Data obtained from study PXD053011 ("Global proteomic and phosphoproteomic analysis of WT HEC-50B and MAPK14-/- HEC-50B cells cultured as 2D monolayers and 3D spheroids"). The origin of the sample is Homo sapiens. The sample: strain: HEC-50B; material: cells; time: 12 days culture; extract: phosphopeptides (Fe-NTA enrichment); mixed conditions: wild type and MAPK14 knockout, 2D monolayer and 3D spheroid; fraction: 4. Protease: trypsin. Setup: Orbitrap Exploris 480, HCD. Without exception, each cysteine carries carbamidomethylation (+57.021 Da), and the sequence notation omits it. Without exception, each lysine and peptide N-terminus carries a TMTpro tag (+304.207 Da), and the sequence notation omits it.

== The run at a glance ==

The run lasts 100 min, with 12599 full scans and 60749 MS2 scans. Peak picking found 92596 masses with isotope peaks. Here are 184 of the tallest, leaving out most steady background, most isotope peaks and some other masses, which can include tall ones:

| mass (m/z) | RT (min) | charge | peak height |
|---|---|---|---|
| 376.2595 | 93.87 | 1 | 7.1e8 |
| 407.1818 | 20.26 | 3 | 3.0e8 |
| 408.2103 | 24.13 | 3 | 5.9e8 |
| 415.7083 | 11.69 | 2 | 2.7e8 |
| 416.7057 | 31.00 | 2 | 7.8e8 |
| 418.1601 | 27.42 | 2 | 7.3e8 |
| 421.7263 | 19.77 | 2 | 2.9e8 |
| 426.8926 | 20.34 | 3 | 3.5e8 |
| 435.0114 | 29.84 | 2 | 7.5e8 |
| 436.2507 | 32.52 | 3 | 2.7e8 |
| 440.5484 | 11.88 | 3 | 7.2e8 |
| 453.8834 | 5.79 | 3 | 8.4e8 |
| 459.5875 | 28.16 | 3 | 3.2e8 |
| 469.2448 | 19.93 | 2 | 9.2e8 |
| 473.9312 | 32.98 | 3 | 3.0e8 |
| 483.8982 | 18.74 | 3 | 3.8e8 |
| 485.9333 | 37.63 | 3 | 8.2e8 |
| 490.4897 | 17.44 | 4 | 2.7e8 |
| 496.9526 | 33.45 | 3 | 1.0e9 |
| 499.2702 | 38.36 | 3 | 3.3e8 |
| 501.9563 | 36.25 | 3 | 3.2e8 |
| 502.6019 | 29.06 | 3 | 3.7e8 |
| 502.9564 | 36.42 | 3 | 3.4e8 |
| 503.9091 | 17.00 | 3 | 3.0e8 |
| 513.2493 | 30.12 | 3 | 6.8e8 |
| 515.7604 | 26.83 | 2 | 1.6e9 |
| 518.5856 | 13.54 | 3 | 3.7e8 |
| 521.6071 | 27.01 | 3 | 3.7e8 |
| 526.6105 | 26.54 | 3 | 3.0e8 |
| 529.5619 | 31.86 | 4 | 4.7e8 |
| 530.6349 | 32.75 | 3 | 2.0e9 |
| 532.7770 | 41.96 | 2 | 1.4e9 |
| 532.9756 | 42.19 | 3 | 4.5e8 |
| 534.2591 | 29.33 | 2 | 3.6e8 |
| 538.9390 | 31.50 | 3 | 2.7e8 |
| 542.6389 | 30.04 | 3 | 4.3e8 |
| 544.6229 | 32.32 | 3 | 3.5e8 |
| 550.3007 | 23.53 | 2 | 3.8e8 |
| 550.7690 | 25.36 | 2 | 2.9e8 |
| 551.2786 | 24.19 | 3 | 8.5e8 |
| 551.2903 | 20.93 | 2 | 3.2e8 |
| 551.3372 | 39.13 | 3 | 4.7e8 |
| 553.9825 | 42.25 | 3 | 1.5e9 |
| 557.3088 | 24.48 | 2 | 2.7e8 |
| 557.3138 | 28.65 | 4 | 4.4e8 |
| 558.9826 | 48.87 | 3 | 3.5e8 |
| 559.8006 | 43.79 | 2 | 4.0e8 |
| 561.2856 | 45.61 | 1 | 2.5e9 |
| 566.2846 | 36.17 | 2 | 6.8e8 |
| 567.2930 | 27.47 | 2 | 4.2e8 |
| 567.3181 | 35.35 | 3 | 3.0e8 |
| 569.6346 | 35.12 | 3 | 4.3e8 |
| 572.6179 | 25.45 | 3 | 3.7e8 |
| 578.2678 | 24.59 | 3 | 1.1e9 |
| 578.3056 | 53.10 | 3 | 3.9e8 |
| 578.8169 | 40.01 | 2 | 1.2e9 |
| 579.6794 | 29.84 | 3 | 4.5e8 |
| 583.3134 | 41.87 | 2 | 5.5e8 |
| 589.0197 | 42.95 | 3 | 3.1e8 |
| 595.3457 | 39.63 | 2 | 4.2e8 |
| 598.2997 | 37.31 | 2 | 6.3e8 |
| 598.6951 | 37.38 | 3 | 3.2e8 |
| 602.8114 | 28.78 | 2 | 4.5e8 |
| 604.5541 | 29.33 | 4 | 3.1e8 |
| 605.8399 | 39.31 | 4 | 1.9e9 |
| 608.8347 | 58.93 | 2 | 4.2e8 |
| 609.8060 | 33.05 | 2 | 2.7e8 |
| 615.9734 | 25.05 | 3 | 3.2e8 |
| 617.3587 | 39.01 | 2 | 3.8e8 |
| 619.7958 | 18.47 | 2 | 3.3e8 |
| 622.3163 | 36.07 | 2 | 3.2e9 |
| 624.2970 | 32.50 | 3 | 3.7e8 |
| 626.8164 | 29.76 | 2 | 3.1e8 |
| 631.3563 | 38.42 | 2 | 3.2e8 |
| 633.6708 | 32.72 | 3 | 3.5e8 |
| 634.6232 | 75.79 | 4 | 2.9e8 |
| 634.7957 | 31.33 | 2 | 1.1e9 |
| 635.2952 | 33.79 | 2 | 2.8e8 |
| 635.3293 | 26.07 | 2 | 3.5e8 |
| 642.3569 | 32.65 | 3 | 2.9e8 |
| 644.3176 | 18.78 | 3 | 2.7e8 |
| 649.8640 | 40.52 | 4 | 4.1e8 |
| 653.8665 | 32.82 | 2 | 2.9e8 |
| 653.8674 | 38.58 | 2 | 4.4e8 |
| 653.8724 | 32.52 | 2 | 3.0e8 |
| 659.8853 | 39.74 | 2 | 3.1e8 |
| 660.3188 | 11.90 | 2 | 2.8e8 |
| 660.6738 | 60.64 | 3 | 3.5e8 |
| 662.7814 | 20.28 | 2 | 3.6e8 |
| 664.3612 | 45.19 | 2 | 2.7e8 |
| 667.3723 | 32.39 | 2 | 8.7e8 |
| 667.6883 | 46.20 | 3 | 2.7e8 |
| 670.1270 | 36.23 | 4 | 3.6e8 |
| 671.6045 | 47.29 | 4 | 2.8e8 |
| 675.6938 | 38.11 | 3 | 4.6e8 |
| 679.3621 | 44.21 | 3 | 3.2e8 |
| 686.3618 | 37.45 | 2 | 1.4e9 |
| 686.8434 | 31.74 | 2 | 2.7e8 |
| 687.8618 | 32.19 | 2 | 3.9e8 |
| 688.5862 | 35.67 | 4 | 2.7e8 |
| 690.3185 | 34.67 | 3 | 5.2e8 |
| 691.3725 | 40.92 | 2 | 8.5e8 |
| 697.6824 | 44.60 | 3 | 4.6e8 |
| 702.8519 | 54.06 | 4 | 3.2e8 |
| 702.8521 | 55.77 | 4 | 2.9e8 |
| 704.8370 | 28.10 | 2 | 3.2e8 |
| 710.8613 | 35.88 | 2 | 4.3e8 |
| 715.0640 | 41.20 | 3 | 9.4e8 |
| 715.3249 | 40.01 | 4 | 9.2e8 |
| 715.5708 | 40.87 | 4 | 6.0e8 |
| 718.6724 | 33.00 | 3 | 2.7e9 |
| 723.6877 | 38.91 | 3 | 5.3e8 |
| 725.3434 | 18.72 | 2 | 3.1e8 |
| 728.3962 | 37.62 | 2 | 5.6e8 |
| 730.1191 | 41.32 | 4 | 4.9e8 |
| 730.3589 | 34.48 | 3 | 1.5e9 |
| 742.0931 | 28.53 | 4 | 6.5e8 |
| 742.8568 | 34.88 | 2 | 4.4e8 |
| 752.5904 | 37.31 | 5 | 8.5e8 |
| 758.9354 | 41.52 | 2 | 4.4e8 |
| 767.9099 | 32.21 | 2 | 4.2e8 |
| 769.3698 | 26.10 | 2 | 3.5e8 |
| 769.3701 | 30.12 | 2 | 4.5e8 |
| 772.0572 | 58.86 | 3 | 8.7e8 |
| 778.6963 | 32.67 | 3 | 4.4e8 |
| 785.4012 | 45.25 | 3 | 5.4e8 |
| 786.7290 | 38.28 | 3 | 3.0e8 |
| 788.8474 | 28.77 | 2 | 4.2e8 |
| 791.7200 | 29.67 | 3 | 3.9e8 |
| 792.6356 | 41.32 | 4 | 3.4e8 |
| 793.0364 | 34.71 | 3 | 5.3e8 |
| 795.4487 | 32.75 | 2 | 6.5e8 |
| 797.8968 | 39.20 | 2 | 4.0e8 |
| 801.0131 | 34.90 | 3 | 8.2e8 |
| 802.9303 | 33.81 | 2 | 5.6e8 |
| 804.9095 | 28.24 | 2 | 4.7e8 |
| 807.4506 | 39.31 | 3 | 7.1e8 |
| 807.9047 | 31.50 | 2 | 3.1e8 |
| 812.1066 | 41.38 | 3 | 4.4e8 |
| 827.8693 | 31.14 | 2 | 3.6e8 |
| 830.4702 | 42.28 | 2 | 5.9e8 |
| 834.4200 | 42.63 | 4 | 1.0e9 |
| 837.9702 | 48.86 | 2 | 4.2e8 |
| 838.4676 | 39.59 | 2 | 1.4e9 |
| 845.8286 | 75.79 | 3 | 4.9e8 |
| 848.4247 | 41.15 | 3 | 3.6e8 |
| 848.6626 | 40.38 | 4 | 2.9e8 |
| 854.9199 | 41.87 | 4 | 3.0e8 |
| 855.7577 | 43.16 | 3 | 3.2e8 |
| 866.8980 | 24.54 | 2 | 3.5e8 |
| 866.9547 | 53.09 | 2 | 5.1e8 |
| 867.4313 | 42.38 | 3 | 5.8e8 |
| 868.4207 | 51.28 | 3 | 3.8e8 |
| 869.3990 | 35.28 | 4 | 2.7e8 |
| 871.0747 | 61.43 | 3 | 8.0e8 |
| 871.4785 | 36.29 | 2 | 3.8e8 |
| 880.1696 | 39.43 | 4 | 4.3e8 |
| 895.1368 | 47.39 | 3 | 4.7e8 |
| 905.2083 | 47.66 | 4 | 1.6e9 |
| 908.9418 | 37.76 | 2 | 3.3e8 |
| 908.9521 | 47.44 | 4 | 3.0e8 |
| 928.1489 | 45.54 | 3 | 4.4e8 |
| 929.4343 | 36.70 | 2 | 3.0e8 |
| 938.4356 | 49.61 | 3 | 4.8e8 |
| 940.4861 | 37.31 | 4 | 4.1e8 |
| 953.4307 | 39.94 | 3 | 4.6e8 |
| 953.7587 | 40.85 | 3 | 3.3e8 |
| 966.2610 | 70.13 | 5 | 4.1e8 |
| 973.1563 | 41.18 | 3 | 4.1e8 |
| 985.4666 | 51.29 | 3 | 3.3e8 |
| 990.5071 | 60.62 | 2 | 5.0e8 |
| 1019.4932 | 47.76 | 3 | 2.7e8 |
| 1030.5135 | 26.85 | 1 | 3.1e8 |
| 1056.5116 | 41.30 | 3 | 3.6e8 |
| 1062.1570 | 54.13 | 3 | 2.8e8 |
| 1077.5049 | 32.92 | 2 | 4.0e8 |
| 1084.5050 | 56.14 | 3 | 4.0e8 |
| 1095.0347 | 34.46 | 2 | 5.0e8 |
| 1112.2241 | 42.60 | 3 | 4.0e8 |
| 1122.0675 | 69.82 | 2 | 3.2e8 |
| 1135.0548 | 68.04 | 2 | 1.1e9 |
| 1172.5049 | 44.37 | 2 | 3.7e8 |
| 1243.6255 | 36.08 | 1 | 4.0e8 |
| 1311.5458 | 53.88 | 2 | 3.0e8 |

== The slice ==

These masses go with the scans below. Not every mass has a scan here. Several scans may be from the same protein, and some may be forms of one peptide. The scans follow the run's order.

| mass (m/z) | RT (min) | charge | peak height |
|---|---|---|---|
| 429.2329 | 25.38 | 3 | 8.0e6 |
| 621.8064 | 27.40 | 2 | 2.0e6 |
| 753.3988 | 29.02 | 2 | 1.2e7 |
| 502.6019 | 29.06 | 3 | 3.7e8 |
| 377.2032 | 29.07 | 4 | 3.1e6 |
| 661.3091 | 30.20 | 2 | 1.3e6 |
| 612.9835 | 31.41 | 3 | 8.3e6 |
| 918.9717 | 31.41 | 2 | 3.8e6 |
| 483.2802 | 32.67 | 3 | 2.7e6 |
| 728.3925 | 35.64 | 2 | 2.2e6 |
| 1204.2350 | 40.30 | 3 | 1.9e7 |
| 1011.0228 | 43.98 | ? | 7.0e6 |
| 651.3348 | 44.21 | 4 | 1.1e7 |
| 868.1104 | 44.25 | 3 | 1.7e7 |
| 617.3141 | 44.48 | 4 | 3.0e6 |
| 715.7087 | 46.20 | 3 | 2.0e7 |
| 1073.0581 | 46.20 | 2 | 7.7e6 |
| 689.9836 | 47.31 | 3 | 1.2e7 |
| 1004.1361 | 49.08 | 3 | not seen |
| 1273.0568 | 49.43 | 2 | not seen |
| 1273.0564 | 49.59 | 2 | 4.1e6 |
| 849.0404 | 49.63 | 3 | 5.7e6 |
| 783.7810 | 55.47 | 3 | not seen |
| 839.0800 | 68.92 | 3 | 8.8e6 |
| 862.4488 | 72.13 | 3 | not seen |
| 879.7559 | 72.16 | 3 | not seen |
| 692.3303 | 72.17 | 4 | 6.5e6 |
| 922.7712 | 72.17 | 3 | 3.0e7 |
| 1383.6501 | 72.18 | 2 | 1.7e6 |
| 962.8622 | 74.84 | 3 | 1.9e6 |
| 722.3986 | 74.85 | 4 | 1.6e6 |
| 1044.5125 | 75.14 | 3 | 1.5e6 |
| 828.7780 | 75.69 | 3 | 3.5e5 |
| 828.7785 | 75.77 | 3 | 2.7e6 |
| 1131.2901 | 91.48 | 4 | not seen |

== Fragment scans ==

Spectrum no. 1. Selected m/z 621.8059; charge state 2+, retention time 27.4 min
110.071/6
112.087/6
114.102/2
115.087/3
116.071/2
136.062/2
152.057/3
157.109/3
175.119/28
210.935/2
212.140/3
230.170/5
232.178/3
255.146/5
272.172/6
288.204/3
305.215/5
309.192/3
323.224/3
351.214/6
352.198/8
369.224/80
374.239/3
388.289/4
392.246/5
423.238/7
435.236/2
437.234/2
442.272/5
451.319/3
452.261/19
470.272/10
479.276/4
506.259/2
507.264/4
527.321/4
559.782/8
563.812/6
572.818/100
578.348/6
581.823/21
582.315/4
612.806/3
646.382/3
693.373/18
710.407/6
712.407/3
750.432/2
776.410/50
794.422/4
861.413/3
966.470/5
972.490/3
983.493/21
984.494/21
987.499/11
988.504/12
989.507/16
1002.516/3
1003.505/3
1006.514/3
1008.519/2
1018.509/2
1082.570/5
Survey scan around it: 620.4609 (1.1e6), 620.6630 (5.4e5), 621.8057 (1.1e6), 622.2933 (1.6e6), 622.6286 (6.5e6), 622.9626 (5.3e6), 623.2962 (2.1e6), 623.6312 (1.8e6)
Annotated peaks: 175.119 -> y1; 272.172 -> y2; 369.224 -> y3; 392.246 -> b1; 479.276 -> b2; 578.348 -> b3; 693.373 -> b4; 157.109 -> y1-18; 255.146 -> y2-17; 351.214 -> y3-18; 352.198 -> y3-17; 452.261 -> y4-98; 776.410 -> b5-98; 572.818 -> parent-98^2+; 612.806 -> parent-18^2+; 112.087 -> immonium R-17; 305.215 -> cleaved tag
Best candidate: SSVDT[Phospho]PPR, probability 0.99

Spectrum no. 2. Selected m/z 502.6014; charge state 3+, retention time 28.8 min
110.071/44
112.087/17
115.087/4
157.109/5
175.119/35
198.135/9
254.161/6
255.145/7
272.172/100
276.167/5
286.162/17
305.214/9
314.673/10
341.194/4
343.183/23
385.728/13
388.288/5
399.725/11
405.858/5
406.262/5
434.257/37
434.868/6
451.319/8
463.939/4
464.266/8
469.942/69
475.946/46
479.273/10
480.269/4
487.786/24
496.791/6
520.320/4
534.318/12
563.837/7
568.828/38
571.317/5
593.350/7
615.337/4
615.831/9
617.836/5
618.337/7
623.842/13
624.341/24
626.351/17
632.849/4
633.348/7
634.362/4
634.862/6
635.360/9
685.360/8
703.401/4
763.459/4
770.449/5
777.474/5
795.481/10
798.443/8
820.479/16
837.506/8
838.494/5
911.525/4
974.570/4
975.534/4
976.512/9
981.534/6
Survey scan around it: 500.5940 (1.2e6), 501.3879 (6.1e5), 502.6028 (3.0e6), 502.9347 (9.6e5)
Annotated peaks: 175.119 -> y1; 272.172 -> y2; 434.257 -> b1; 571.317 -> b2; 286.162 -> b2^2+; 314.673 -> b3^2+; 685.360 -> b4; 343.183 -> b4^2+; 798.443 -> b5; 399.725 -> b5^2+; 911.525 -> b6; 534.318 -> b7^2+; 157.109 -> y1-18; 254.161 -> y2-18; 255.145 -> y2-17; 341.194 -> y3-98; 837.506 -> y8-98; 974.570 -> y9-98; 487.786 -> y9-98^2+; 568.828 -> b8-98^2+; 406.262 -> a1; 770.449 -> a5; 469.942 -> parent-98^3+; 110.071 -> immonium H; 112.087 -> immonium R-17; 305.214 -> cleaved tag
Best candidate: EHGGLIRS[Phospho]PR, probability 0.99

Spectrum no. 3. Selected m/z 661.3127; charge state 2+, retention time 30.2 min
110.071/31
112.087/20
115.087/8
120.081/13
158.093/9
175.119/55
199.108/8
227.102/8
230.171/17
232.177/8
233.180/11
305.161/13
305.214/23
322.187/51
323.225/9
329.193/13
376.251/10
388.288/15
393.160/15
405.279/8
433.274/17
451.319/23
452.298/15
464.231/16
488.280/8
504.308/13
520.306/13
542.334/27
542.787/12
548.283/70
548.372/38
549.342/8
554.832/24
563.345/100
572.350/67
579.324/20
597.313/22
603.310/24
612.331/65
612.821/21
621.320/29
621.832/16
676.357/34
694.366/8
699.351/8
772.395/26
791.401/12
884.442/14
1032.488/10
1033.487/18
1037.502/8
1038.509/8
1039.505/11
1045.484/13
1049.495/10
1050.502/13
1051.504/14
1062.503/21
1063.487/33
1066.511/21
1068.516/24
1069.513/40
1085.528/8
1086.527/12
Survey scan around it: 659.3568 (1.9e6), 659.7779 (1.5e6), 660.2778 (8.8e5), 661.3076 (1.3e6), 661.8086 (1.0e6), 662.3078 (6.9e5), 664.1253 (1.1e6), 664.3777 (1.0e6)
Annotated peaks: 175.119 -> y1; 322.187 -> y2; 548.283 -> y4; 433.274 -> b1; 520.306 -> b2; 158.093 -> y1-17; 305.161 -> y2-17; 676.357 -> b4-98; 405.279 -> a1; 112.087 -> immonium R-17; 120.081 -> immonium F; 305.214 -> cleaved tag
Best candidate: QSSS[Phospho]PEFR, probability 0.55; or QSS[Phospho]SPEFR, probability 0.10; or something unlisted, probability 0.35
These differ only in where the modification sits.

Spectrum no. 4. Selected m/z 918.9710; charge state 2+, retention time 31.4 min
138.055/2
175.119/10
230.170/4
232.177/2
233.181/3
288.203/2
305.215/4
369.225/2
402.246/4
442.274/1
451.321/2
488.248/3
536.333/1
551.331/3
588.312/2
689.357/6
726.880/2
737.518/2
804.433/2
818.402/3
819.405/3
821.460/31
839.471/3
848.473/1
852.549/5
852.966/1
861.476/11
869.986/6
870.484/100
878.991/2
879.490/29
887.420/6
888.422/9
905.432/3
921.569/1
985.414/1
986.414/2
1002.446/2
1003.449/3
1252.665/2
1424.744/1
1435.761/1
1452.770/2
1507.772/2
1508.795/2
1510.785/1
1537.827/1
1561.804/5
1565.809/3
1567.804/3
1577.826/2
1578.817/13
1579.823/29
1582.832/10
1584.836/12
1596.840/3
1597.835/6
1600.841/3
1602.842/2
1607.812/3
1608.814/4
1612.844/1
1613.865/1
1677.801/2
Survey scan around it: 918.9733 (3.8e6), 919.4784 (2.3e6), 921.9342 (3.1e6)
Annotated peaks: 175.119 -> y1; 288.203 -> y2; 402.246 -> y3; 588.312 -> y5; 689.357 -> y6; 818.402 -> y7; 985.414 -> y8; 737.518 -> b1; 852.549 -> b2; 887.420 -> y8-98; 1002.446 -> y9-98; 921.569 -> b3-98; 869.986 -> parent-98^2+; 305.215 -> cleaved tag
Best candidate: KDS[Phospho]ETGENIR, probability 0.90

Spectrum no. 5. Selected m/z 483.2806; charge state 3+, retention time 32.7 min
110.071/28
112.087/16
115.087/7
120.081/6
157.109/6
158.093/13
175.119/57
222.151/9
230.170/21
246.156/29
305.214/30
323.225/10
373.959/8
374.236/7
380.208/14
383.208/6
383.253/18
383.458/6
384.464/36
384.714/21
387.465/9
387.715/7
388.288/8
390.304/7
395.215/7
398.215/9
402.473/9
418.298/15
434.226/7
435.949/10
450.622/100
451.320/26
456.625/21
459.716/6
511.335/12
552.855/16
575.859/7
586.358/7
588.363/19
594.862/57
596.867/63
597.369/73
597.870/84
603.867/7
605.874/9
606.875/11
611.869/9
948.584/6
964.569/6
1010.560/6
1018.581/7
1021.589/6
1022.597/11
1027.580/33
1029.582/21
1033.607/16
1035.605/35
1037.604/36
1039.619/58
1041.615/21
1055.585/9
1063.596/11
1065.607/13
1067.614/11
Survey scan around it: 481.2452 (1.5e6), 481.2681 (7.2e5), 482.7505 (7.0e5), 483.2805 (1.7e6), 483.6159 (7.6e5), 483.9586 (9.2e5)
Annotated peaks: 175.119 -> y1; 246.156 -> y2; 418.298 -> b1; 511.335 -> b5^2+; 157.109 -> y1-18; 158.093 -> y1-17; 552.855 -> b6-98^2+; 588.363 -> b7-98^2+; 390.304 -> a1; 450.622 -> parent-98^3+; 112.087 -> immonium R-17; 305.214 -> cleaved tag
Best candidate: IGGKGT[Phospho]AR, probability 0.65; or something unlisted, probability 0.35

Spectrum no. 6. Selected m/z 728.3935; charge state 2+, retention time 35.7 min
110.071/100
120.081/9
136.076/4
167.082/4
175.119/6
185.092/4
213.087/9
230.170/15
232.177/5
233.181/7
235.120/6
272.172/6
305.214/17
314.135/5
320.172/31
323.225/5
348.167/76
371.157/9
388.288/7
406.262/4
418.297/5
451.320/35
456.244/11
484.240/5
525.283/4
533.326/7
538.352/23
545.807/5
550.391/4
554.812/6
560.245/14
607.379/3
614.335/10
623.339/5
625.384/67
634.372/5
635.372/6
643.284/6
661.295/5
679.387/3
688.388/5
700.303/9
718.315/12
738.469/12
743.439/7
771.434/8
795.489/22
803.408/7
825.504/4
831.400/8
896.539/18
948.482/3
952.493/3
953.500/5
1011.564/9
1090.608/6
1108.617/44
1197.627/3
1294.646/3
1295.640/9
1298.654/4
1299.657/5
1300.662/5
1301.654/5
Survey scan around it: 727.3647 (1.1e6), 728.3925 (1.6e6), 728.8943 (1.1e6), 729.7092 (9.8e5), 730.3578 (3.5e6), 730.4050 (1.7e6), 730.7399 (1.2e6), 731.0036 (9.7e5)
Annotated peaks: 451.320 -> y1; 538.352 -> y2; 625.384 -> y3; 738.469 -> y4; 406.262 -> b1; 718.315 -> b3; 831.400 -> b4; 607.379 -> y3-18; 700.303 -> b3-18; 803.408 -> a4; 305.214 -> cleaved tag
Best candidate: TMT[Phospho]ISSK, probability 0.55; or T[Phospho]MTISSK, probability 0.40
These differ only in where the modification sits.

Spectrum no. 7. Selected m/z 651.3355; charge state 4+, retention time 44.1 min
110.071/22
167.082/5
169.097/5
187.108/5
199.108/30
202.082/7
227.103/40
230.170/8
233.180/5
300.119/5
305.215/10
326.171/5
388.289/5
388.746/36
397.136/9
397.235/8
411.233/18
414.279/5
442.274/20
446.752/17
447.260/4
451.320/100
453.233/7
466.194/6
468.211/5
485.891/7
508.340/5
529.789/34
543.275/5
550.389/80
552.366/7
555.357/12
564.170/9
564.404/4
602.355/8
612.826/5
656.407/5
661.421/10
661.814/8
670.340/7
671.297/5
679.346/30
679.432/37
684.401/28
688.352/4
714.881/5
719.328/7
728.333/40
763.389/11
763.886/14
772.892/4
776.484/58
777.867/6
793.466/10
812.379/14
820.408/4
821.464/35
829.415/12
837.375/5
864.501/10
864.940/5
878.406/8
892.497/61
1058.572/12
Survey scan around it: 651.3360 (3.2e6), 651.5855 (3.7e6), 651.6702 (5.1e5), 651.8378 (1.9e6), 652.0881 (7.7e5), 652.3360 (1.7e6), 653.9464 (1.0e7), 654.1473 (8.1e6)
Annotated peaks: 451.320 -> y1; 550.389 -> y2; 679.432 -> y3; 776.484 -> y4; 388.746 -> y4^2+; 442.274 -> b1; 555.357 -> b2; 684.401 -> b3; 821.464 -> b4; 411.233 -> b4^2+; 892.497 -> b5; 446.752 -> b5^2+; 728.333 -> b10^2+; 485.891 -> b10^3+; 777.867 -> b11^2+; 878.406 -> b13^2+; 661.421 -> y3-18; 714.881 -> y11-18^2+; 1058.572 -> b7-98; 529.789 -> b7-98^2+; 661.814 -> b9-18^2+; 679.346 -> b10-98^2+; 719.328 -> b10-18^2+; 812.379 -> b12-18^2+; 829.415 -> b13-98^2+; 864.940 -> b14-98^2+; 414.279 -> a1; 656.407 -> a3; 793.466 -> a4; 864.501 -> a5; 169.097 -> AP internal; 187.108 -> VS internal; 199.108 -> PE-28 internal; 202.082 -> SN internal; 227.103 -> PE internal; 300.119 -> PSD internal; 326.171 -> PEV internal; 564.170 -> PS[Phospho]PSD internal; 110.071 -> immonium H; 305.215 -> cleaved tag
Best candidate: HLEHAPS[Phospho]PSDVSNAPEVK, probability 0.98

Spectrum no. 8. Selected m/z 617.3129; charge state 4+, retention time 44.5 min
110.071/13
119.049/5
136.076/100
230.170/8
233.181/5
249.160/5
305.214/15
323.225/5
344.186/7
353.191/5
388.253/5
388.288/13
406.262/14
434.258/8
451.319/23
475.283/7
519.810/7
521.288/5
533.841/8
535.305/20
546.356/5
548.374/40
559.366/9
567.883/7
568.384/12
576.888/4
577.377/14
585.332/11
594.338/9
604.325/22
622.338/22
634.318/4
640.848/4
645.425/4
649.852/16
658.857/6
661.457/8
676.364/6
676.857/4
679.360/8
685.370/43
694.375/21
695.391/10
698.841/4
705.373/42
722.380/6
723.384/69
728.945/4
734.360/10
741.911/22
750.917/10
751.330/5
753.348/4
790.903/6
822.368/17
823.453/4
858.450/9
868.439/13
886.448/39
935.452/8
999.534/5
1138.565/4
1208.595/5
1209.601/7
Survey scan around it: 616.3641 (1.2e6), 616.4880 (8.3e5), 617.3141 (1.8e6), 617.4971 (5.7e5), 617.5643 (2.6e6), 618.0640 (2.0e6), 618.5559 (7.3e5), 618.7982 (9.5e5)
Annotated peaks: 451.319 -> y1; 548.374 -> y2; 634.318 -> y7^2+; 698.841 -> y8^2+; 790.903 -> y10^2+; 406.262 -> b1; 535.305 -> b2; 622.338 -> b3; 723.384 -> b4; 886.448 -> b5; 999.534 -> b6; 734.360 -> b10^2+; 519.810 -> y6-98^2+; 585.332 -> y7-98^2+; 649.852 -> y8-98^2+; 685.370 -> y9-98^2+; 741.911 -> y10-98^2+; 604.325 -> b3-18; 705.373 -> b4-18; 868.439 -> b5-18; 594.338 -> a3; 695.391 -> a4; 858.450 -> a5; 110.071 -> immonium H; 136.076 -> immonium Y; 305.214 -> cleaved tag
Best candidate: TESTYLAEMHRQS[Phospho]PK, probability 0.99

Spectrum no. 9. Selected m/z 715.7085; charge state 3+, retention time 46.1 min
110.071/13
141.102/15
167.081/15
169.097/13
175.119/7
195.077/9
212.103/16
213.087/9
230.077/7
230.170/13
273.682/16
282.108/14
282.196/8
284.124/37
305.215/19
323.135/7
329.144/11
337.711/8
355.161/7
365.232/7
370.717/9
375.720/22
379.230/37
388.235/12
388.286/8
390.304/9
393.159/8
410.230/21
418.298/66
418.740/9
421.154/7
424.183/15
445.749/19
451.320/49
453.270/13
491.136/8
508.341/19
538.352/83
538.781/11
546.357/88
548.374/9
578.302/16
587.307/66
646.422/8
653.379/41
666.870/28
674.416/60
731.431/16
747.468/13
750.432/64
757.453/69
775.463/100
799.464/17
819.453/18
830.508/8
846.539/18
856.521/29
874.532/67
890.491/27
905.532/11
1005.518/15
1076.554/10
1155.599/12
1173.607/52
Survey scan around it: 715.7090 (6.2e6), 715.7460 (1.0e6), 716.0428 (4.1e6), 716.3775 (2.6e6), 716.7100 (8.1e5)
Annotated peaks: 451.320 -> y1; 538.352 -> y2; 653.379 -> y3; 750.432 -> y4; 375.720 -> y4^2+; 418.298 -> b1; 546.357 -> b2; 674.416 -> b3; 775.463 -> b4; 874.532 -> b5; 819.453 -> y5-98; 410.230 -> y5-98^2+; 890.491 -> y6-98; 445.749 -> y6-98^2+; 1005.518 -> y7-98; 1076.554 -> y8-98; 538.781 -> y8-98^2+; 1173.607 -> y9-98; 587.307 -> y9-98^2+; 757.453 -> b4-18; 856.521 -> b5-18; 390.304 -> a1; 646.422 -> a3; 747.468 -> a4; 846.539 -> a5; 141.102 -> PA-28 internal; 169.097 -> PA internal; 213.087 -> PD internal; 284.124 -> PAD internal; 355.161 -> PADA internal; 305.215 -> cleaved tag
Best candidate: LQQTVPADAS[Phospho]PDSK, probability 0.99

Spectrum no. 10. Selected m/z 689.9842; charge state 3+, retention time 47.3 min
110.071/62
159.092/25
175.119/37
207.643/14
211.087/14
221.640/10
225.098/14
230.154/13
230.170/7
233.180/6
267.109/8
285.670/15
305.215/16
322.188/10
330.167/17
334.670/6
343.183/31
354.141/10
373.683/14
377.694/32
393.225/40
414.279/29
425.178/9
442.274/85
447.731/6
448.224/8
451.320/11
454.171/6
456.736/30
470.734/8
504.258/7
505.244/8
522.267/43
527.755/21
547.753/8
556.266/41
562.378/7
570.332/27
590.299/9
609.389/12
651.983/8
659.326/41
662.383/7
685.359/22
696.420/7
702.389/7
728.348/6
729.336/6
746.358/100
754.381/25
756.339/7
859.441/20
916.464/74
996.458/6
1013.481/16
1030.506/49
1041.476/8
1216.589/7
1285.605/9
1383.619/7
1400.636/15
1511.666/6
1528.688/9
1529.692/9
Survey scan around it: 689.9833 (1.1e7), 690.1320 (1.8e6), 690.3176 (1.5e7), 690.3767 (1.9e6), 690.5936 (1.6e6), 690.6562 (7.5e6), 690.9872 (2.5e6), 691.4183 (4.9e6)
Annotated peaks: 175.119 -> y1; 322.188 -> y2; 393.225 -> y3; 522.267 -> y4; 659.326 -> y5; 330.167 -> y5^2+; 746.358 -> y6; 373.683 -> y6^2+; 859.441 -> y7; 916.464 -> y8; 1030.506 -> y9; 1216.589 -> y10; 442.274 -> b1; 221.640 -> b1^2+; 570.332 -> b2; 285.670 -> b2^2+; 685.359 -> b3; 343.183 -> b3^2+; 504.258 -> y4-18; 505.244 -> y4-17; 728.348 -> y6-18; 729.336 -> y6-17; 1013.481 -> y9-17; 1285.605 -> y11-98; 1400.636 -> y12-98; 334.670 -> b3-17^2+; 754.381 -> b4-98; 377.694 -> b4-98^2+; 470.734 -> b5-98^2+; 527.755 -> b6-98^2+; 556.266 -> b7-98^2+; 414.279 -> a1; 225.098 -> SH internal; 267.109 -> HE internal; 354.141 -> SHE internal; 425.178 -> SHEA internal; 110.071 -> immonium H; 159.092 -> immonium W; 305.215 -> cleaved tag
Best candidate: HQDS[Phospho]WNGLSHEAFR, probability 0.99

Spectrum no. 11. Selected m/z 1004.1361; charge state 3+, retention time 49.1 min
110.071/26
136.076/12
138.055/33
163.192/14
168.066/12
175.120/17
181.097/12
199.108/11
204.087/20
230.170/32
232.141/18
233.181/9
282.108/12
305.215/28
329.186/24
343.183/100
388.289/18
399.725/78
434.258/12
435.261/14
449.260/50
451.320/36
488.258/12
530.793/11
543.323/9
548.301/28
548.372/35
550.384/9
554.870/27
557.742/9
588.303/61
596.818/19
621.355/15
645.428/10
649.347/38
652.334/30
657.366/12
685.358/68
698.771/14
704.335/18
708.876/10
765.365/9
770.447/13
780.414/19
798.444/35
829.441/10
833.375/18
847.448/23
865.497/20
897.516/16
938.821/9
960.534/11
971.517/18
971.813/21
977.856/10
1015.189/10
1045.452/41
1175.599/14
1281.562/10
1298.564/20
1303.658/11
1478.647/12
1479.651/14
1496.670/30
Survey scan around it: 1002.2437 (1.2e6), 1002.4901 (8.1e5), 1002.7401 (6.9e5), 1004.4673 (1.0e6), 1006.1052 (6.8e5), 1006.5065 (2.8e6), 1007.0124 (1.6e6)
Annotated peaks: 175.120 -> y1; 488.258 -> y4; 704.335 -> y6; 833.375 -> y7; 1045.452 -> y9; 698.771 -> y12^2+; 434.258 -> b1; 548.301 -> b3; 685.358 -> b4; 343.183 -> b4^2+; 798.444 -> b5; 399.725 -> b5^2+; 897.516 -> b6; 449.260 -> b6^2+; 530.793 -> b7^2+; 1175.599 -> b8; 588.303 -> b8^2+; 1303.658 -> b9; 652.334 -> b9^2+; 708.876 -> b10^2+; 557.742 -> y10-98^2+; 1298.564 -> y12-98; 1496.670 -> y14-98; 847.448 -> b13-18^2+; 657.366 -> a4; 770.447 -> a5; 181.097 -> PT-18 internal; 199.108 -> PT internal; 110.071 -> immonium H; 136.076 -> immonium Y; 305.215 -> cleaved tag
Best candidate: EGGHIVYDQLPTPSS[Phospho]PDESENQAR, probability 0.85; or something unlisted, probability 0.15

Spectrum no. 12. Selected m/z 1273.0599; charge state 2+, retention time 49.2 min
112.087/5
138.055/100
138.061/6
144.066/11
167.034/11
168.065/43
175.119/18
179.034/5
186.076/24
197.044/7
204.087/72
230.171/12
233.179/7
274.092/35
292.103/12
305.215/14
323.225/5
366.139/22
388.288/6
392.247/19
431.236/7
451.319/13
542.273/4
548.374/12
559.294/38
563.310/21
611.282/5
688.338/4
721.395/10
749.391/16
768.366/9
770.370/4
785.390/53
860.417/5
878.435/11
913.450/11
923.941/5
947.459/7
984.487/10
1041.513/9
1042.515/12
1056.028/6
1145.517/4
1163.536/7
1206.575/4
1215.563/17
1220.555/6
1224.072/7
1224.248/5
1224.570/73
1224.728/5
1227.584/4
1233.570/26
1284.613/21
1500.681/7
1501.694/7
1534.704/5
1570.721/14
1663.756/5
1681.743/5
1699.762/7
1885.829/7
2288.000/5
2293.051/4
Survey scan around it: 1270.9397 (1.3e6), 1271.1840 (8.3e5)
Annotated peaks: 175.119 -> y1; 431.236 -> y4; 559.294 -> y6; 688.338 -> y7; 785.390 -> y8; 913.450 -> y9; 984.487 -> y10; 1041.513 -> y11; 1227.584 -> y12; 1284.613 -> y13; 1500.681 -> y15; 392.247 -> b1; 563.310 -> b3; 749.391 -> b4; 878.435 -> b5; 542.273 -> y6-17; 768.366 -> y8-17; 860.417 -> b5-18; 947.459 -> b6-98; 1163.536 -> b8-98; 1220.555 -> b9-98; 721.395 -> a4; 1224.072 -> parent-98^2+; 112.087 -> immonium R-17; 305.215 -> cleaved tag; 1501.694 -> y15 13C
Best candidate: SGNWES[Phospho]SEGWGAQPEGAGAQR, probability 0.98

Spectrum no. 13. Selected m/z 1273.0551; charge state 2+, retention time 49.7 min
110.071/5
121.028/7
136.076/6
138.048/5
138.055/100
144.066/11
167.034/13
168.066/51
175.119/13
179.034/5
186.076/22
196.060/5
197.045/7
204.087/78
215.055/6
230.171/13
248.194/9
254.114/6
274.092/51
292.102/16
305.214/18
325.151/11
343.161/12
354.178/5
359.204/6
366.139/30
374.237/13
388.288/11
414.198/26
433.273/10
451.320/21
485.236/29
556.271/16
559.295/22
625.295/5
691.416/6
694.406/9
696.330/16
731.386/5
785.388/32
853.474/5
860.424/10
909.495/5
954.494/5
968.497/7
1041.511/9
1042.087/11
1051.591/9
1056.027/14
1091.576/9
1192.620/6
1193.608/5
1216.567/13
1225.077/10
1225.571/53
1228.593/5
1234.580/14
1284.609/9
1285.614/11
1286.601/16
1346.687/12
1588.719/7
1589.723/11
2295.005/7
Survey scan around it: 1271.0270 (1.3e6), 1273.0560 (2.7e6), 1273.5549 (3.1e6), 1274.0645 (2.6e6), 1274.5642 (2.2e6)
The same precursor as scan 12. A modification may sit on another residue here, which would move the fragments between the two sites. Recurring here: scan 12's y1, y6, y8, y11 and y13.
Annotated peaks: 175.119 -> y1; 559.295 -> y6; 785.388 -> y8; 1041.511 -> y11; 1284.609 -> y13; 731.386 -> b4-98; 860.424 -> b5-98; 305.214 -> cleaved tag; 1285.614 -> y13 13C
Best candidate: S[Phospho]GNWESSEGWGAQPEGAGAQR, probability 0.90

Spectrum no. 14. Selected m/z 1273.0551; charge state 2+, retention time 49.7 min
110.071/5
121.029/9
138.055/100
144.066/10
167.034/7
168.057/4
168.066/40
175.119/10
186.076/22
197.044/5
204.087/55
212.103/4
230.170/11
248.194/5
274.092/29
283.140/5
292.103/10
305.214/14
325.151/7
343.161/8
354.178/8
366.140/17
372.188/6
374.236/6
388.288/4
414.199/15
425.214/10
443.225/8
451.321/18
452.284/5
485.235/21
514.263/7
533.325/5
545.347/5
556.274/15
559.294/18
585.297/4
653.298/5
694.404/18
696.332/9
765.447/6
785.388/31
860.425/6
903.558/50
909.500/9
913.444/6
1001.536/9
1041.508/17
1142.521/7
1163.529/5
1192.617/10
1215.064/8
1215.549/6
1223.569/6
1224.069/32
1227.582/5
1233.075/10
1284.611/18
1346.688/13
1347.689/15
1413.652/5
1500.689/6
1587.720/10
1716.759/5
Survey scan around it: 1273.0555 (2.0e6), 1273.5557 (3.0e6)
The same precursor as scan 13 and at about the same time. Recurring here: scan 13's y1, y6, y8, y11 and y13.
Annotated peaks: 175.119 -> y1; 559.294 -> y6; 785.388 -> y8; 913.444 -> y9; 1041.508 -> y11; 1227.582 -> y12; 1284.611 -> y13; 1413.652 -> y14; 1500.689 -> y15; 1587.720 -> y16; 1716.759 -> y17; 860.425 -> b5-98; 1163.529 -> b8-98; 1224.069 -> parent-98^2+; 354.178 -> GAQP internal; 305.214 -> cleaved tag
Best candidate: S[Phospho]GNWESSEGWGAQPEGAGAQR, probability 0.99

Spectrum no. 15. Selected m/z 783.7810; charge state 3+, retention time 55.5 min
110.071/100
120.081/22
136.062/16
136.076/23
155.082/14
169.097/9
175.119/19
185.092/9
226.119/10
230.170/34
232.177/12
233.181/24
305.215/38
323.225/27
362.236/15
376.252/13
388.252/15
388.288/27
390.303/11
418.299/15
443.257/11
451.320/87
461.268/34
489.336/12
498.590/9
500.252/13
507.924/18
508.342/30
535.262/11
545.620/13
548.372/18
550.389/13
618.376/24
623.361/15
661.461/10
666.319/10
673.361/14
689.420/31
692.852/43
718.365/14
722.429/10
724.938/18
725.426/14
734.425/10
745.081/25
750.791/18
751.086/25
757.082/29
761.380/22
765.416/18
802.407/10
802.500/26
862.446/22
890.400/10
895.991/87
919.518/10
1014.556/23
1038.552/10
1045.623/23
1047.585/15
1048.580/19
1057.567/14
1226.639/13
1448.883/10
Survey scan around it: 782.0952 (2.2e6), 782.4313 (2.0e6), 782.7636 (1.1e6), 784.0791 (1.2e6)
Annotated peaks: 451.320 -> y1; 508.342 -> y2; 418.299 -> b1; 489.336 -> b2; 618.376 -> b3; 689.420 -> b4; 802.500 -> b5; 919.518 -> y6-98; 1448.883 -> y8-98; 724.938 -> y8-98^2+; 765.416 -> y8-17^2+; 390.303 -> a1; 750.791 -> parent-98^3+; 305.215 -> cleaved tag
Best candidate: LAEALPKQS[Phospho]VDGK at M+1, probability 0.90

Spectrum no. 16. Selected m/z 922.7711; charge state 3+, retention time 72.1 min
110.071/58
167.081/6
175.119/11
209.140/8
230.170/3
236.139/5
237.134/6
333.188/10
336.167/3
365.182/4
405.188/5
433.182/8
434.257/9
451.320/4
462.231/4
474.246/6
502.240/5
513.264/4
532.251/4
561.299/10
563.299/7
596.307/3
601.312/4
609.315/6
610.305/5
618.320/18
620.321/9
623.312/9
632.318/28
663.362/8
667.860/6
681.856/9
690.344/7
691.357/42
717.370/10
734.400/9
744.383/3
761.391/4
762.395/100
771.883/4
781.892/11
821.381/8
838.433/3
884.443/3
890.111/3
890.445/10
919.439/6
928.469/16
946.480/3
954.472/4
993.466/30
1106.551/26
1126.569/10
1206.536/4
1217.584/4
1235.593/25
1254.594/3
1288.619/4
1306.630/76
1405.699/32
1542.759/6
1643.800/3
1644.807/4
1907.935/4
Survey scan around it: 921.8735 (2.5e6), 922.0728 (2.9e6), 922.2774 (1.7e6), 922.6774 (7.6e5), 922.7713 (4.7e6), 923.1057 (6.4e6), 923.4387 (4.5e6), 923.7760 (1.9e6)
Annotated peaks: 175.119 -> y1; 333.188 -> y3; 462.231 -> y4; 561.299 -> y5; 690.344 -> y6; 821.381 -> y7; 993.466 -> y9; 1106.551 -> y10; 1235.593 -> y11; 1306.630 -> y12; 1405.699 -> y13; 1542.759 -> y14; 771.883 -> y14^2+; 1643.800 -> y15; 434.257 -> b1; 563.299 -> b2; 620.321 -> b3; 691.357 -> b4; 762.395 -> b5; 1288.619 -> y12-18; 744.383 -> b5-18; 928.469 -> b7-98; 1126.569 -> b9-98; 1206.536 -> b9-18; 632.318 -> b10-98^2+; 681.856 -> b11-98^2+; 717.370 -> b12-98^2+; 781.892 -> b13-98^2+; 838.433 -> b14-98^2+; 663.362 -> a4; 734.400 -> a5; 890.111 -> parent-98^3+; 209.140 -> HV-28 internal; 237.134 -> HV internal; 336.167 -> PTH internal; 110.071 -> immonium H; 890.445 -> parent-98^3+ 13C; 1644.807 -> y15 13C
Best candidate: EEGAAPS[Phospho]PTHVAELATMEVESAR, probability 0.98

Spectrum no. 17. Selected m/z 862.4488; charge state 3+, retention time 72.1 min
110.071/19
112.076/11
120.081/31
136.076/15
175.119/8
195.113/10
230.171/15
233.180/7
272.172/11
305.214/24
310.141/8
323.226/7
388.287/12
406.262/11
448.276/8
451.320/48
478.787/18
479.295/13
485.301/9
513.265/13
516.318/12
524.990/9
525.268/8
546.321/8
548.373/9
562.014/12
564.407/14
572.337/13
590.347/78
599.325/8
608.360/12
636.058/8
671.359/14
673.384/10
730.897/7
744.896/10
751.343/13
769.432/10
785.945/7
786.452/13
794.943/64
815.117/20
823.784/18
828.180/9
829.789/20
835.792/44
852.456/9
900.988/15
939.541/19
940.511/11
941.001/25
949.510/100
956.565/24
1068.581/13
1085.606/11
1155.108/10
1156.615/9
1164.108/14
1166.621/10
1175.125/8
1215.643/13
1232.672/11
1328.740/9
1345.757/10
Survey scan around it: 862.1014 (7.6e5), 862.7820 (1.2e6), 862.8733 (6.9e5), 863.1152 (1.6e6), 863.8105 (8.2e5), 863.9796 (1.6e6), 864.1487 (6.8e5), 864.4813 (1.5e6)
Annotated peaks: 175.119 -> y1; 272.172 -> y2; 786.452 -> y7; 956.565 -> y9; 478.787 -> y9^2+; 1085.606 -> y10; 1232.672 -> y11; 1345.757 -> y12; 673.384 -> y12^2+; 794.943 -> y15^2+; 852.456 -> y16^2+; 900.988 -> y17^2+; 949.510 -> y18^2+; 406.262 -> b1; 599.325 -> y5-17; 769.432 -> y7-17; 939.541 -> y9-17; 1068.581 -> y10-17; 1215.643 -> y11-17; 1328.740 -> y12-17; 785.945 -> y15-18^2+; 940.511 -> y18-18^2+; 941.001 -> y18-17^2+; 590.347 -> b3-98; 829.789 -> parent-98^3+; 195.113 -> PP internal; 310.141 -> PPD internal; 120.081 -> immonium F; 305.214 -> cleaved tag
Best candidate: TTT[Phospho]PPDSGVLFEGLGISTRPR, probability 0.90; or TT[Phospho]TPPDSGVLFEGLGISTRPR, probability 0.10
These differ only in where the modification sits.

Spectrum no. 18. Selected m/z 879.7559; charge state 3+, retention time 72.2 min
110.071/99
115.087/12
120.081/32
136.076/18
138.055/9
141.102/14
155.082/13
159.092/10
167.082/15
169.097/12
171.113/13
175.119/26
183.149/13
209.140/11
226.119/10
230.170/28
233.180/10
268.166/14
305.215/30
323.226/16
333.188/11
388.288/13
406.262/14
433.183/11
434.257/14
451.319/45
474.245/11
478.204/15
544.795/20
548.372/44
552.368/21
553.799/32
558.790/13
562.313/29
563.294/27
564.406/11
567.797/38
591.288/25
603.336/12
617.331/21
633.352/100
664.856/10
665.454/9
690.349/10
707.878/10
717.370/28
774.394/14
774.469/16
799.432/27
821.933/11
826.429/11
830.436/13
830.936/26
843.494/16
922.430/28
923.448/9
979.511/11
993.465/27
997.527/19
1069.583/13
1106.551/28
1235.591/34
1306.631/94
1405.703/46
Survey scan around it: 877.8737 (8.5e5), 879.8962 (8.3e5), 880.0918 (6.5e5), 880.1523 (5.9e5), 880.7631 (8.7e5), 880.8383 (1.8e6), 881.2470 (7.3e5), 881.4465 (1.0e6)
Against scan 16, the neutral mass is about 129.05 Da lighter. Shared peaks include scan 16's b1, y1, y3, y9, y10, y11, y12 and y13. Moved by the same mass: scan 16's b4 to 562.313 (b3 here), b5 to 633.352 (b4 here).
Annotated peaks: 175.119 -> y1; 333.188 -> y3; 922.430 -> y8; 993.465 -> y9; 1106.551 -> y10; 1235.591 -> y11; 1306.631 -> y12; 1405.703 -> y13; 434.257 -> b1; 562.313 -> b3; 633.352 -> b4; 799.432 -> b6-98; 997.527 -> b8-98; 567.797 -> b9-98^2+; 617.331 -> b10-98^2+; 717.370 -> b12-98^2+; 406.262 -> a1; 141.102 -> AP-28 internal; 169.097 -> AP internal; 171.113 -> VA internal; 110.071 -> immonium H; 305.215 -> cleaved tag
Best candidate: EGAAPS[Phospho]PTHVAELATMEVESAR, probability 0.90; or EGAAPSPT[Phospho]HVAELATMEVESAR, probability 0.05
These differ only in where the modification sits.

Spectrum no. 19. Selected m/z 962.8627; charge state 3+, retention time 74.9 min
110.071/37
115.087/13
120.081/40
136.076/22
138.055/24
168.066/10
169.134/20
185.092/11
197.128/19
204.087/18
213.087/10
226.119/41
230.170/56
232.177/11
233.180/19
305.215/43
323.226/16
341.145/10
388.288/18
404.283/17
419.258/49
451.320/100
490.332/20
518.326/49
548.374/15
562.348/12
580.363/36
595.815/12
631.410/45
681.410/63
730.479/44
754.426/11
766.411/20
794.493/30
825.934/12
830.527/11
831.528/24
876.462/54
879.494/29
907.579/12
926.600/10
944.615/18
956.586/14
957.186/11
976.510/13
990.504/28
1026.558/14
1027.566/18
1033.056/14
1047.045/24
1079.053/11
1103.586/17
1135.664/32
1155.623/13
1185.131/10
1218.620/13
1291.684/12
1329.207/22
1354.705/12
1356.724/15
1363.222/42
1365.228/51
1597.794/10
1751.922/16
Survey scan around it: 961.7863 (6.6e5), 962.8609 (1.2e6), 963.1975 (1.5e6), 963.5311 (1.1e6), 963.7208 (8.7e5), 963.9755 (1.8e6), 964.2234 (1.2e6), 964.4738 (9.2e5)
Annotated peaks: 451.320 -> y1; 580.363 -> y2; 681.410 -> y3; 794.493 -> y4; 907.579 -> y5; 1135.664 -> y7; 825.934 -> y11^2+; 1079.053 -> y15^2+; 1185.131 -> y17^2+; 419.258 -> b1; 518.326 -> b2; 631.410 -> b3; 730.479 -> b4; 831.528 -> b5; 944.615 -> b6; 754.426 -> b10^2+; 1751.922 -> b12; 876.462 -> b12^2+; 990.504 -> b14^2+; 1047.045 -> b15^2+; 1103.586 -> b16^2+; 562.348 -> y2-18; 926.600 -> b6-18; 490.332 -> a2; 957.186 -> parent-17^3+; 136.076 -> immonium Y; 305.215 -> cleaved tag
Best candidate: NVLVTLYERDEDNNLLTEK, probability 0.99

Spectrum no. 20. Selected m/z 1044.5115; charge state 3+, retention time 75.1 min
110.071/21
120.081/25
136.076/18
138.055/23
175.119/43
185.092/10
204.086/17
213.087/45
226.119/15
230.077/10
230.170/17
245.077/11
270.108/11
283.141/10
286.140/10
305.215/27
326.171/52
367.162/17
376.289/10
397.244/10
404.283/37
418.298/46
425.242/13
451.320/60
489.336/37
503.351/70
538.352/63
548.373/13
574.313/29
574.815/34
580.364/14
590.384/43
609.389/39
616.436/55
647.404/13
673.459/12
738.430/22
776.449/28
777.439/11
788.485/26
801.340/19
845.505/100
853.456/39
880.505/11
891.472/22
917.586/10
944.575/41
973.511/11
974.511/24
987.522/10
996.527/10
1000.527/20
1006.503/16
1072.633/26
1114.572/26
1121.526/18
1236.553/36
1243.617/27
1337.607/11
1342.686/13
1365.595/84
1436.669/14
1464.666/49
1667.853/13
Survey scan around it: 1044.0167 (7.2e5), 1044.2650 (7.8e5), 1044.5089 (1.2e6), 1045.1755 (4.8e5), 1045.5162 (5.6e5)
Annotated peaks: 451.320 -> y1; 538.352 -> y2; 609.389 -> y3; 738.430 -> y4; 853.456 -> y5; 1000.527 -> y6; 1114.572 -> y7; 1243.617 -> y8; 1342.686 -> y9; 1667.853 -> y12; 418.298 -> b1; 489.336 -> b2; 590.384 -> b3; 647.404 -> b4; 776.449 -> b5; 891.472 -> b6; 1006.503 -> b7; 1121.526 -> b8; 1236.553 -> b9; 1365.595 -> b10; 1464.666 -> b11; 1337.607 -> a10; 1436.669 -> a11; 185.092 -> PD-28 internal; 213.087 -> PD internal; 245.077 -> ED internal; 326.171 -> EVP internal; 425.242 -> VPDL internal; 120.081 -> immonium F; 305.215 -> cleaved tag
Best candidate: LATGEDDDDEVPDLVENFDEASK, probability 0.99

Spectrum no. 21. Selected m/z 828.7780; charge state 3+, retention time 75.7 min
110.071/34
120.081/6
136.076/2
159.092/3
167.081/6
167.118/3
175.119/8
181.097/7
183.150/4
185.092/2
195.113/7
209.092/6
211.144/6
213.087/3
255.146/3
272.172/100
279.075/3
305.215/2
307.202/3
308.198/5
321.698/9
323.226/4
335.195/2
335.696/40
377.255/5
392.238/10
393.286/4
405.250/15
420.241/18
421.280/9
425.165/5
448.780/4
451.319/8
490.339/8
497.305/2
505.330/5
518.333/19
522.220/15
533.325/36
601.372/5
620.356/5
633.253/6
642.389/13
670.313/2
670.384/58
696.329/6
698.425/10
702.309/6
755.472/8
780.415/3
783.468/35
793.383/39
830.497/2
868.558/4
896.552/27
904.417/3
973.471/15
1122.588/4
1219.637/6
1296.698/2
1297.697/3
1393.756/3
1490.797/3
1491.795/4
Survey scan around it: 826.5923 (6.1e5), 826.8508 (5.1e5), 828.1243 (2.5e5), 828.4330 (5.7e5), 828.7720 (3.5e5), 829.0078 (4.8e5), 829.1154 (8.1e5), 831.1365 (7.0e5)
Annotated peaks: 175.119 -> y1; 272.172 -> y2; 696.329 -> y6; 793.383 -> y7; 420.241 -> b1; 533.325 -> b2; 670.384 -> b3; 335.696 -> b3^2+; 783.468 -> b4; 392.238 -> b4^2+; 896.552 -> b5; 448.780 -> b5^2+; 497.305 -> b6^2+; 255.146 -> y2-17; 973.471 -> y9-98; 1296.698 -> y12-98; 1393.756 -> y13-98; 1490.797 -> y14-98; 505.330 -> a2; 642.389 -> a3; 755.472 -> a4; 868.558 -> a5; 167.118 -> PP-28 internal; 183.150 -> LP-28 internal; 185.092 -> PD-28 internal; 195.113 -> PP internal; 211.144 -> LP internal; 213.087 -> PD internal; 279.075 -> PT[Phospho] internal; 308.198 -> LPP internal; 405.250 -> LPPP internal; 421.280 -> ILPP internal; 425.165 -> PPDD internal; 518.333 -> PPPLI internal; 522.220 -> PPPDD internal; 110.071 -> immonium H; 305.215 -> cleaved tag; 1297.697 -> y12-98 13C; 1491.795 -> y14-98 13C
Best candidate: DLHILPPPLIPT[Phospho]PPPDDPR, probability 0.99

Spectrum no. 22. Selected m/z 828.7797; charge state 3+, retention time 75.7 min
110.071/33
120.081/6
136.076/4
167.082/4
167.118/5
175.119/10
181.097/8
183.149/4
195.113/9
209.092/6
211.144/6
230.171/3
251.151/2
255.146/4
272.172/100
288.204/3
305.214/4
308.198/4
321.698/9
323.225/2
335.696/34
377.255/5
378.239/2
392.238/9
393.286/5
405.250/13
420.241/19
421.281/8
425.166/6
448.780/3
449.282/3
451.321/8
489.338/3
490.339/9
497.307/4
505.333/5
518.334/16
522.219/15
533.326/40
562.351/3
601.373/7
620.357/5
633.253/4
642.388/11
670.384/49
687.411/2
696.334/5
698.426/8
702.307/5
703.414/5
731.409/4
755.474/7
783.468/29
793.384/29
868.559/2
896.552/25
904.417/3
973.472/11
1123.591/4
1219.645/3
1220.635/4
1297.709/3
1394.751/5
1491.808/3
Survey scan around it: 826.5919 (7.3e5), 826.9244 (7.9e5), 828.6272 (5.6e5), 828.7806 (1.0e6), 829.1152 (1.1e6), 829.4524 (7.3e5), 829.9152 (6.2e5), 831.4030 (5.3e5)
Same precursor as scan 21 and at about the same time. Recurring here: scan 21's b4^2+, b5, b5^2+, b6^2+, y1, y2, y6 and y7.
Annotated peaks: 175.119 -> y1; 272.172 -> y2; 696.334 -> y6; 793.384 -> y7; 420.241 -> b1; 533.326 -> b2; 670.384 -> b3; 335.696 -> b3^2+; 783.468 -> b4; 392.238 -> b4^2+; 896.552 -> b5; 448.780 -> b5^2+; 497.307 -> b6^2+; 255.146 -> y2-17; 973.472 -> y9-98; 505.333 -> a2; 642.388 -> a3; 755.474 -> a4; 868.559 -> a5; 167.118 -> PP-28 internal; 183.149 -> LP-28 internal; 195.113 -> PP internal; 211.144 -> LP internal; 251.151 -> LH internal; 308.198 -> LPP internal; 405.250 -> LPPP internal; 421.281 -> ILPP internal; 425.166 -> PPDD internal; 518.334 -> PPPLI internal; 522.219 -> PPPDD internal; 110.071 -> immonium H; 305.214 -> cleaved tag; 449.282 -> b5^2+ 13C
Best candidate: DLHILPPPLIPT[Phospho]PPPDDPR, probability 0.99

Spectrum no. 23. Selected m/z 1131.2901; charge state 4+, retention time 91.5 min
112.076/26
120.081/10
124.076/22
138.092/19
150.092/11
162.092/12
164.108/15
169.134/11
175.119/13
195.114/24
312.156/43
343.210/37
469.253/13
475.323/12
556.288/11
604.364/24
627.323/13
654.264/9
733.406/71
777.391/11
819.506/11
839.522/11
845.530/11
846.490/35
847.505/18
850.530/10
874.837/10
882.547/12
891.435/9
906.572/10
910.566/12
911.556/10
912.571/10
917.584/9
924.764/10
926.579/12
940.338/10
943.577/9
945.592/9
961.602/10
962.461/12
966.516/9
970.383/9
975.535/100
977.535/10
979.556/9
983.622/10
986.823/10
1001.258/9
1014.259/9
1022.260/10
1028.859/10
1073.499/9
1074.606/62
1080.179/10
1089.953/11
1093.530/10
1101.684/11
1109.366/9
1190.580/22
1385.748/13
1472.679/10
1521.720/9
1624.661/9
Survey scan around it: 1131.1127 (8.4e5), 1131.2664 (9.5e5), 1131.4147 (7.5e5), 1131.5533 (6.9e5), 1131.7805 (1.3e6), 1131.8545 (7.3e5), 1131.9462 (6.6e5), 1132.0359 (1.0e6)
Annotated peaks: 175.119 -> y1; 343.210 -> y3; 654.264 -> y6; 475.323 -> b2; 604.364 -> b3; 733.406 -> b4; 846.490 -> b5; 975.535 -> b6; 1074.606 -> b7; 1385.748 -> b10; 469.253 -> y5-98; 556.288 -> y6-98; 627.323 -> y7-98; 1073.499 -> y11-98; 195.114 -> PP internal; 312.156 -> PVD internal; 120.081 -> immonium F
Best candidate: GLEELEVPVDPPPSSPAQEALDLLFNCESTEEASGS[Phospho]PAR, probability 0.90

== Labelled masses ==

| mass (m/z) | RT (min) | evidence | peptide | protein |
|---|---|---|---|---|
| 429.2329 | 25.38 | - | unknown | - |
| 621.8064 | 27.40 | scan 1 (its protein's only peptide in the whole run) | SSVDT[Phospho]PPR | MSL1 (rests on one peptide) |
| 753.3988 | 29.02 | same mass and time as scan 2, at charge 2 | EHGGLIRS[Phospho]PR | U2AF2 |
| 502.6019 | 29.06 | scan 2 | EHGGLIRS[Phospho]PR | U2AF2 |
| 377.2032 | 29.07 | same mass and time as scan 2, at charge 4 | EHGGLIRS[Phospho]PR | U2AF2 |
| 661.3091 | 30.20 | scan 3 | QSSS[Phospho]PEFR (uncertain) | TOPORS, if the peptide is right |
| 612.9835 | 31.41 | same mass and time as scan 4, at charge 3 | KDS[Phospho]ETGENIR | HSPA9 |
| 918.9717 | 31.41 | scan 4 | KDS[Phospho]ETGENIR | HSPA9 |
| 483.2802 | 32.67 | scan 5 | IGGKGT[Phospho]AR (uncertain) | BTF3 (or a close relative), if the peptide is right |
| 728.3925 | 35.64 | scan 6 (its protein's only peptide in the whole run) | TMT[Phospho]ISSK (site uncertain) | SEMA3F (rests on one peptide) |
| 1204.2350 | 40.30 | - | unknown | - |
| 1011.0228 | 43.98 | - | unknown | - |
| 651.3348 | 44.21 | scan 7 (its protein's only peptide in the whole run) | HLEHAPS[Phospho]PSDVSNAPEVK | KDM3A (rests on one peptide) |
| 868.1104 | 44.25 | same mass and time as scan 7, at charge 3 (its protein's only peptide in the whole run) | HLEHAPS[Phospho]PSDVSNAPEVK | KDM3A (rests on one peptide) |
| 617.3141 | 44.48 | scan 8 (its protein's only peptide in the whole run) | TESTYLAEMHRQS[Phospho]PK | GRAMD1B (rests on one peptide) |
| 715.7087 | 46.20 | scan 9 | LQQTVPADAS[Phospho]PDSK | TOPORS |
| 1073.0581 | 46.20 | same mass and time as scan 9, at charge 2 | LQQTVPADAS[Phospho]PDSK | TOPORS |
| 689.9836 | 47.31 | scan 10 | HQDS[Phospho]WNGLSHEAFR | HSPA9 |
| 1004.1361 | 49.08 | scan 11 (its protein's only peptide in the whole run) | EGGHIVYDQLPTPSS[Phospho]PDESENQAR | ARG2 (rests on one peptide) |
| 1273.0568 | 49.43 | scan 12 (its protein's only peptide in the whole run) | SGNWES[Phospho]SEGWGAQPEGAGAQR | SNX9 (rests on one peptide) |
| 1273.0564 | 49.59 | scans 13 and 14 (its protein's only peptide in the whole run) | S[Phospho]GNWESSEGWGAQPEGAGAQR | SNX9 (rests on one peptide) |
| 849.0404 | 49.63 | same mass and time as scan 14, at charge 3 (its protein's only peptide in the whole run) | S[Phospho]GNWESSEGWGAQPEGAGAQR | SNX9 (rests on one peptide) |
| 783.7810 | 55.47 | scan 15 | LAEALPKQS[Phospho]VDGK at M+1 | BTF3 |
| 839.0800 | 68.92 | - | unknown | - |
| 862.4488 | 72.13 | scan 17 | TTT[Phospho]PPDSGVLFEGLGISTRPR (site uncertain) | TOPORS |
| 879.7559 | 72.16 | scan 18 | EGAAPS[Phospho]PTHVAELATMEVESAR (site uncertain) | SNX15 |
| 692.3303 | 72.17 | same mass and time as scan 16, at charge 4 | EEGAAPS[Phospho]PTHVAELATMEVESAR | SNX15 |
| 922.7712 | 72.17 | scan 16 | EEGAAPS[Phospho]PTHVAELATMEVESAR | SNX15 |
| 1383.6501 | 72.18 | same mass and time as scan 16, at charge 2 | EEGAAPS[Phospho]PTHVAELATMEVESAR | SNX15 |
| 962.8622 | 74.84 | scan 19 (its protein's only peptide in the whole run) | NVLVTLYERDEDNNLLTEK | SPARC (rests on one peptide) |
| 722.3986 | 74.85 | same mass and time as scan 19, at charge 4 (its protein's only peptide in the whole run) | NVLVTLYERDEDNNLLTEK | SPARC (rests on one peptide) |
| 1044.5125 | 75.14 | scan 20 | LATGEDDDDEVPDLVENFDEASK | BTF3 |
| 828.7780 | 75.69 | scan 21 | DLHILPPPLIPT[Phospho]PPPDDPR | SNX15 |
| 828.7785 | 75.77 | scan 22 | DLHILPPPLIPT[Phospho]PPPDDPR | SNX15 |
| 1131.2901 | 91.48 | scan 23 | GLEELEVPVDPPPSSPAQEALDLLFNCESTEEASGS[Phospho]PAR | SNX15 |

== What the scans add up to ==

- Scans 4 and 10: 2 peptides of Stress-70 protein, mitochondrial (HSPA9, P38646). These scans cover residues 26-39 and 625-634 of its 679 residues.
- Scans 9 and 17: 2 peptides of E3 ubiquitin-protein ligase Topors (TOPORS, Q9NS56). These scans cover residues 89-102 and 203-223 of its 1045 residues. Scan 3 may belong here too.
- Scans 15 and 20: 2 peptides of Transcription factor BTF3 (BTF3, P20290). These scans cover residues 165-177 and 180-202 of its 206 residues. Scan 5 may belong here too.
- Scans 16, 18, 21, 22 and 23: 4 peptides of Sorting nexin-15 (SNX15, Q9NRS6). These scans cover residues 137-155, 166-204 and 221-243 of its 342 residues.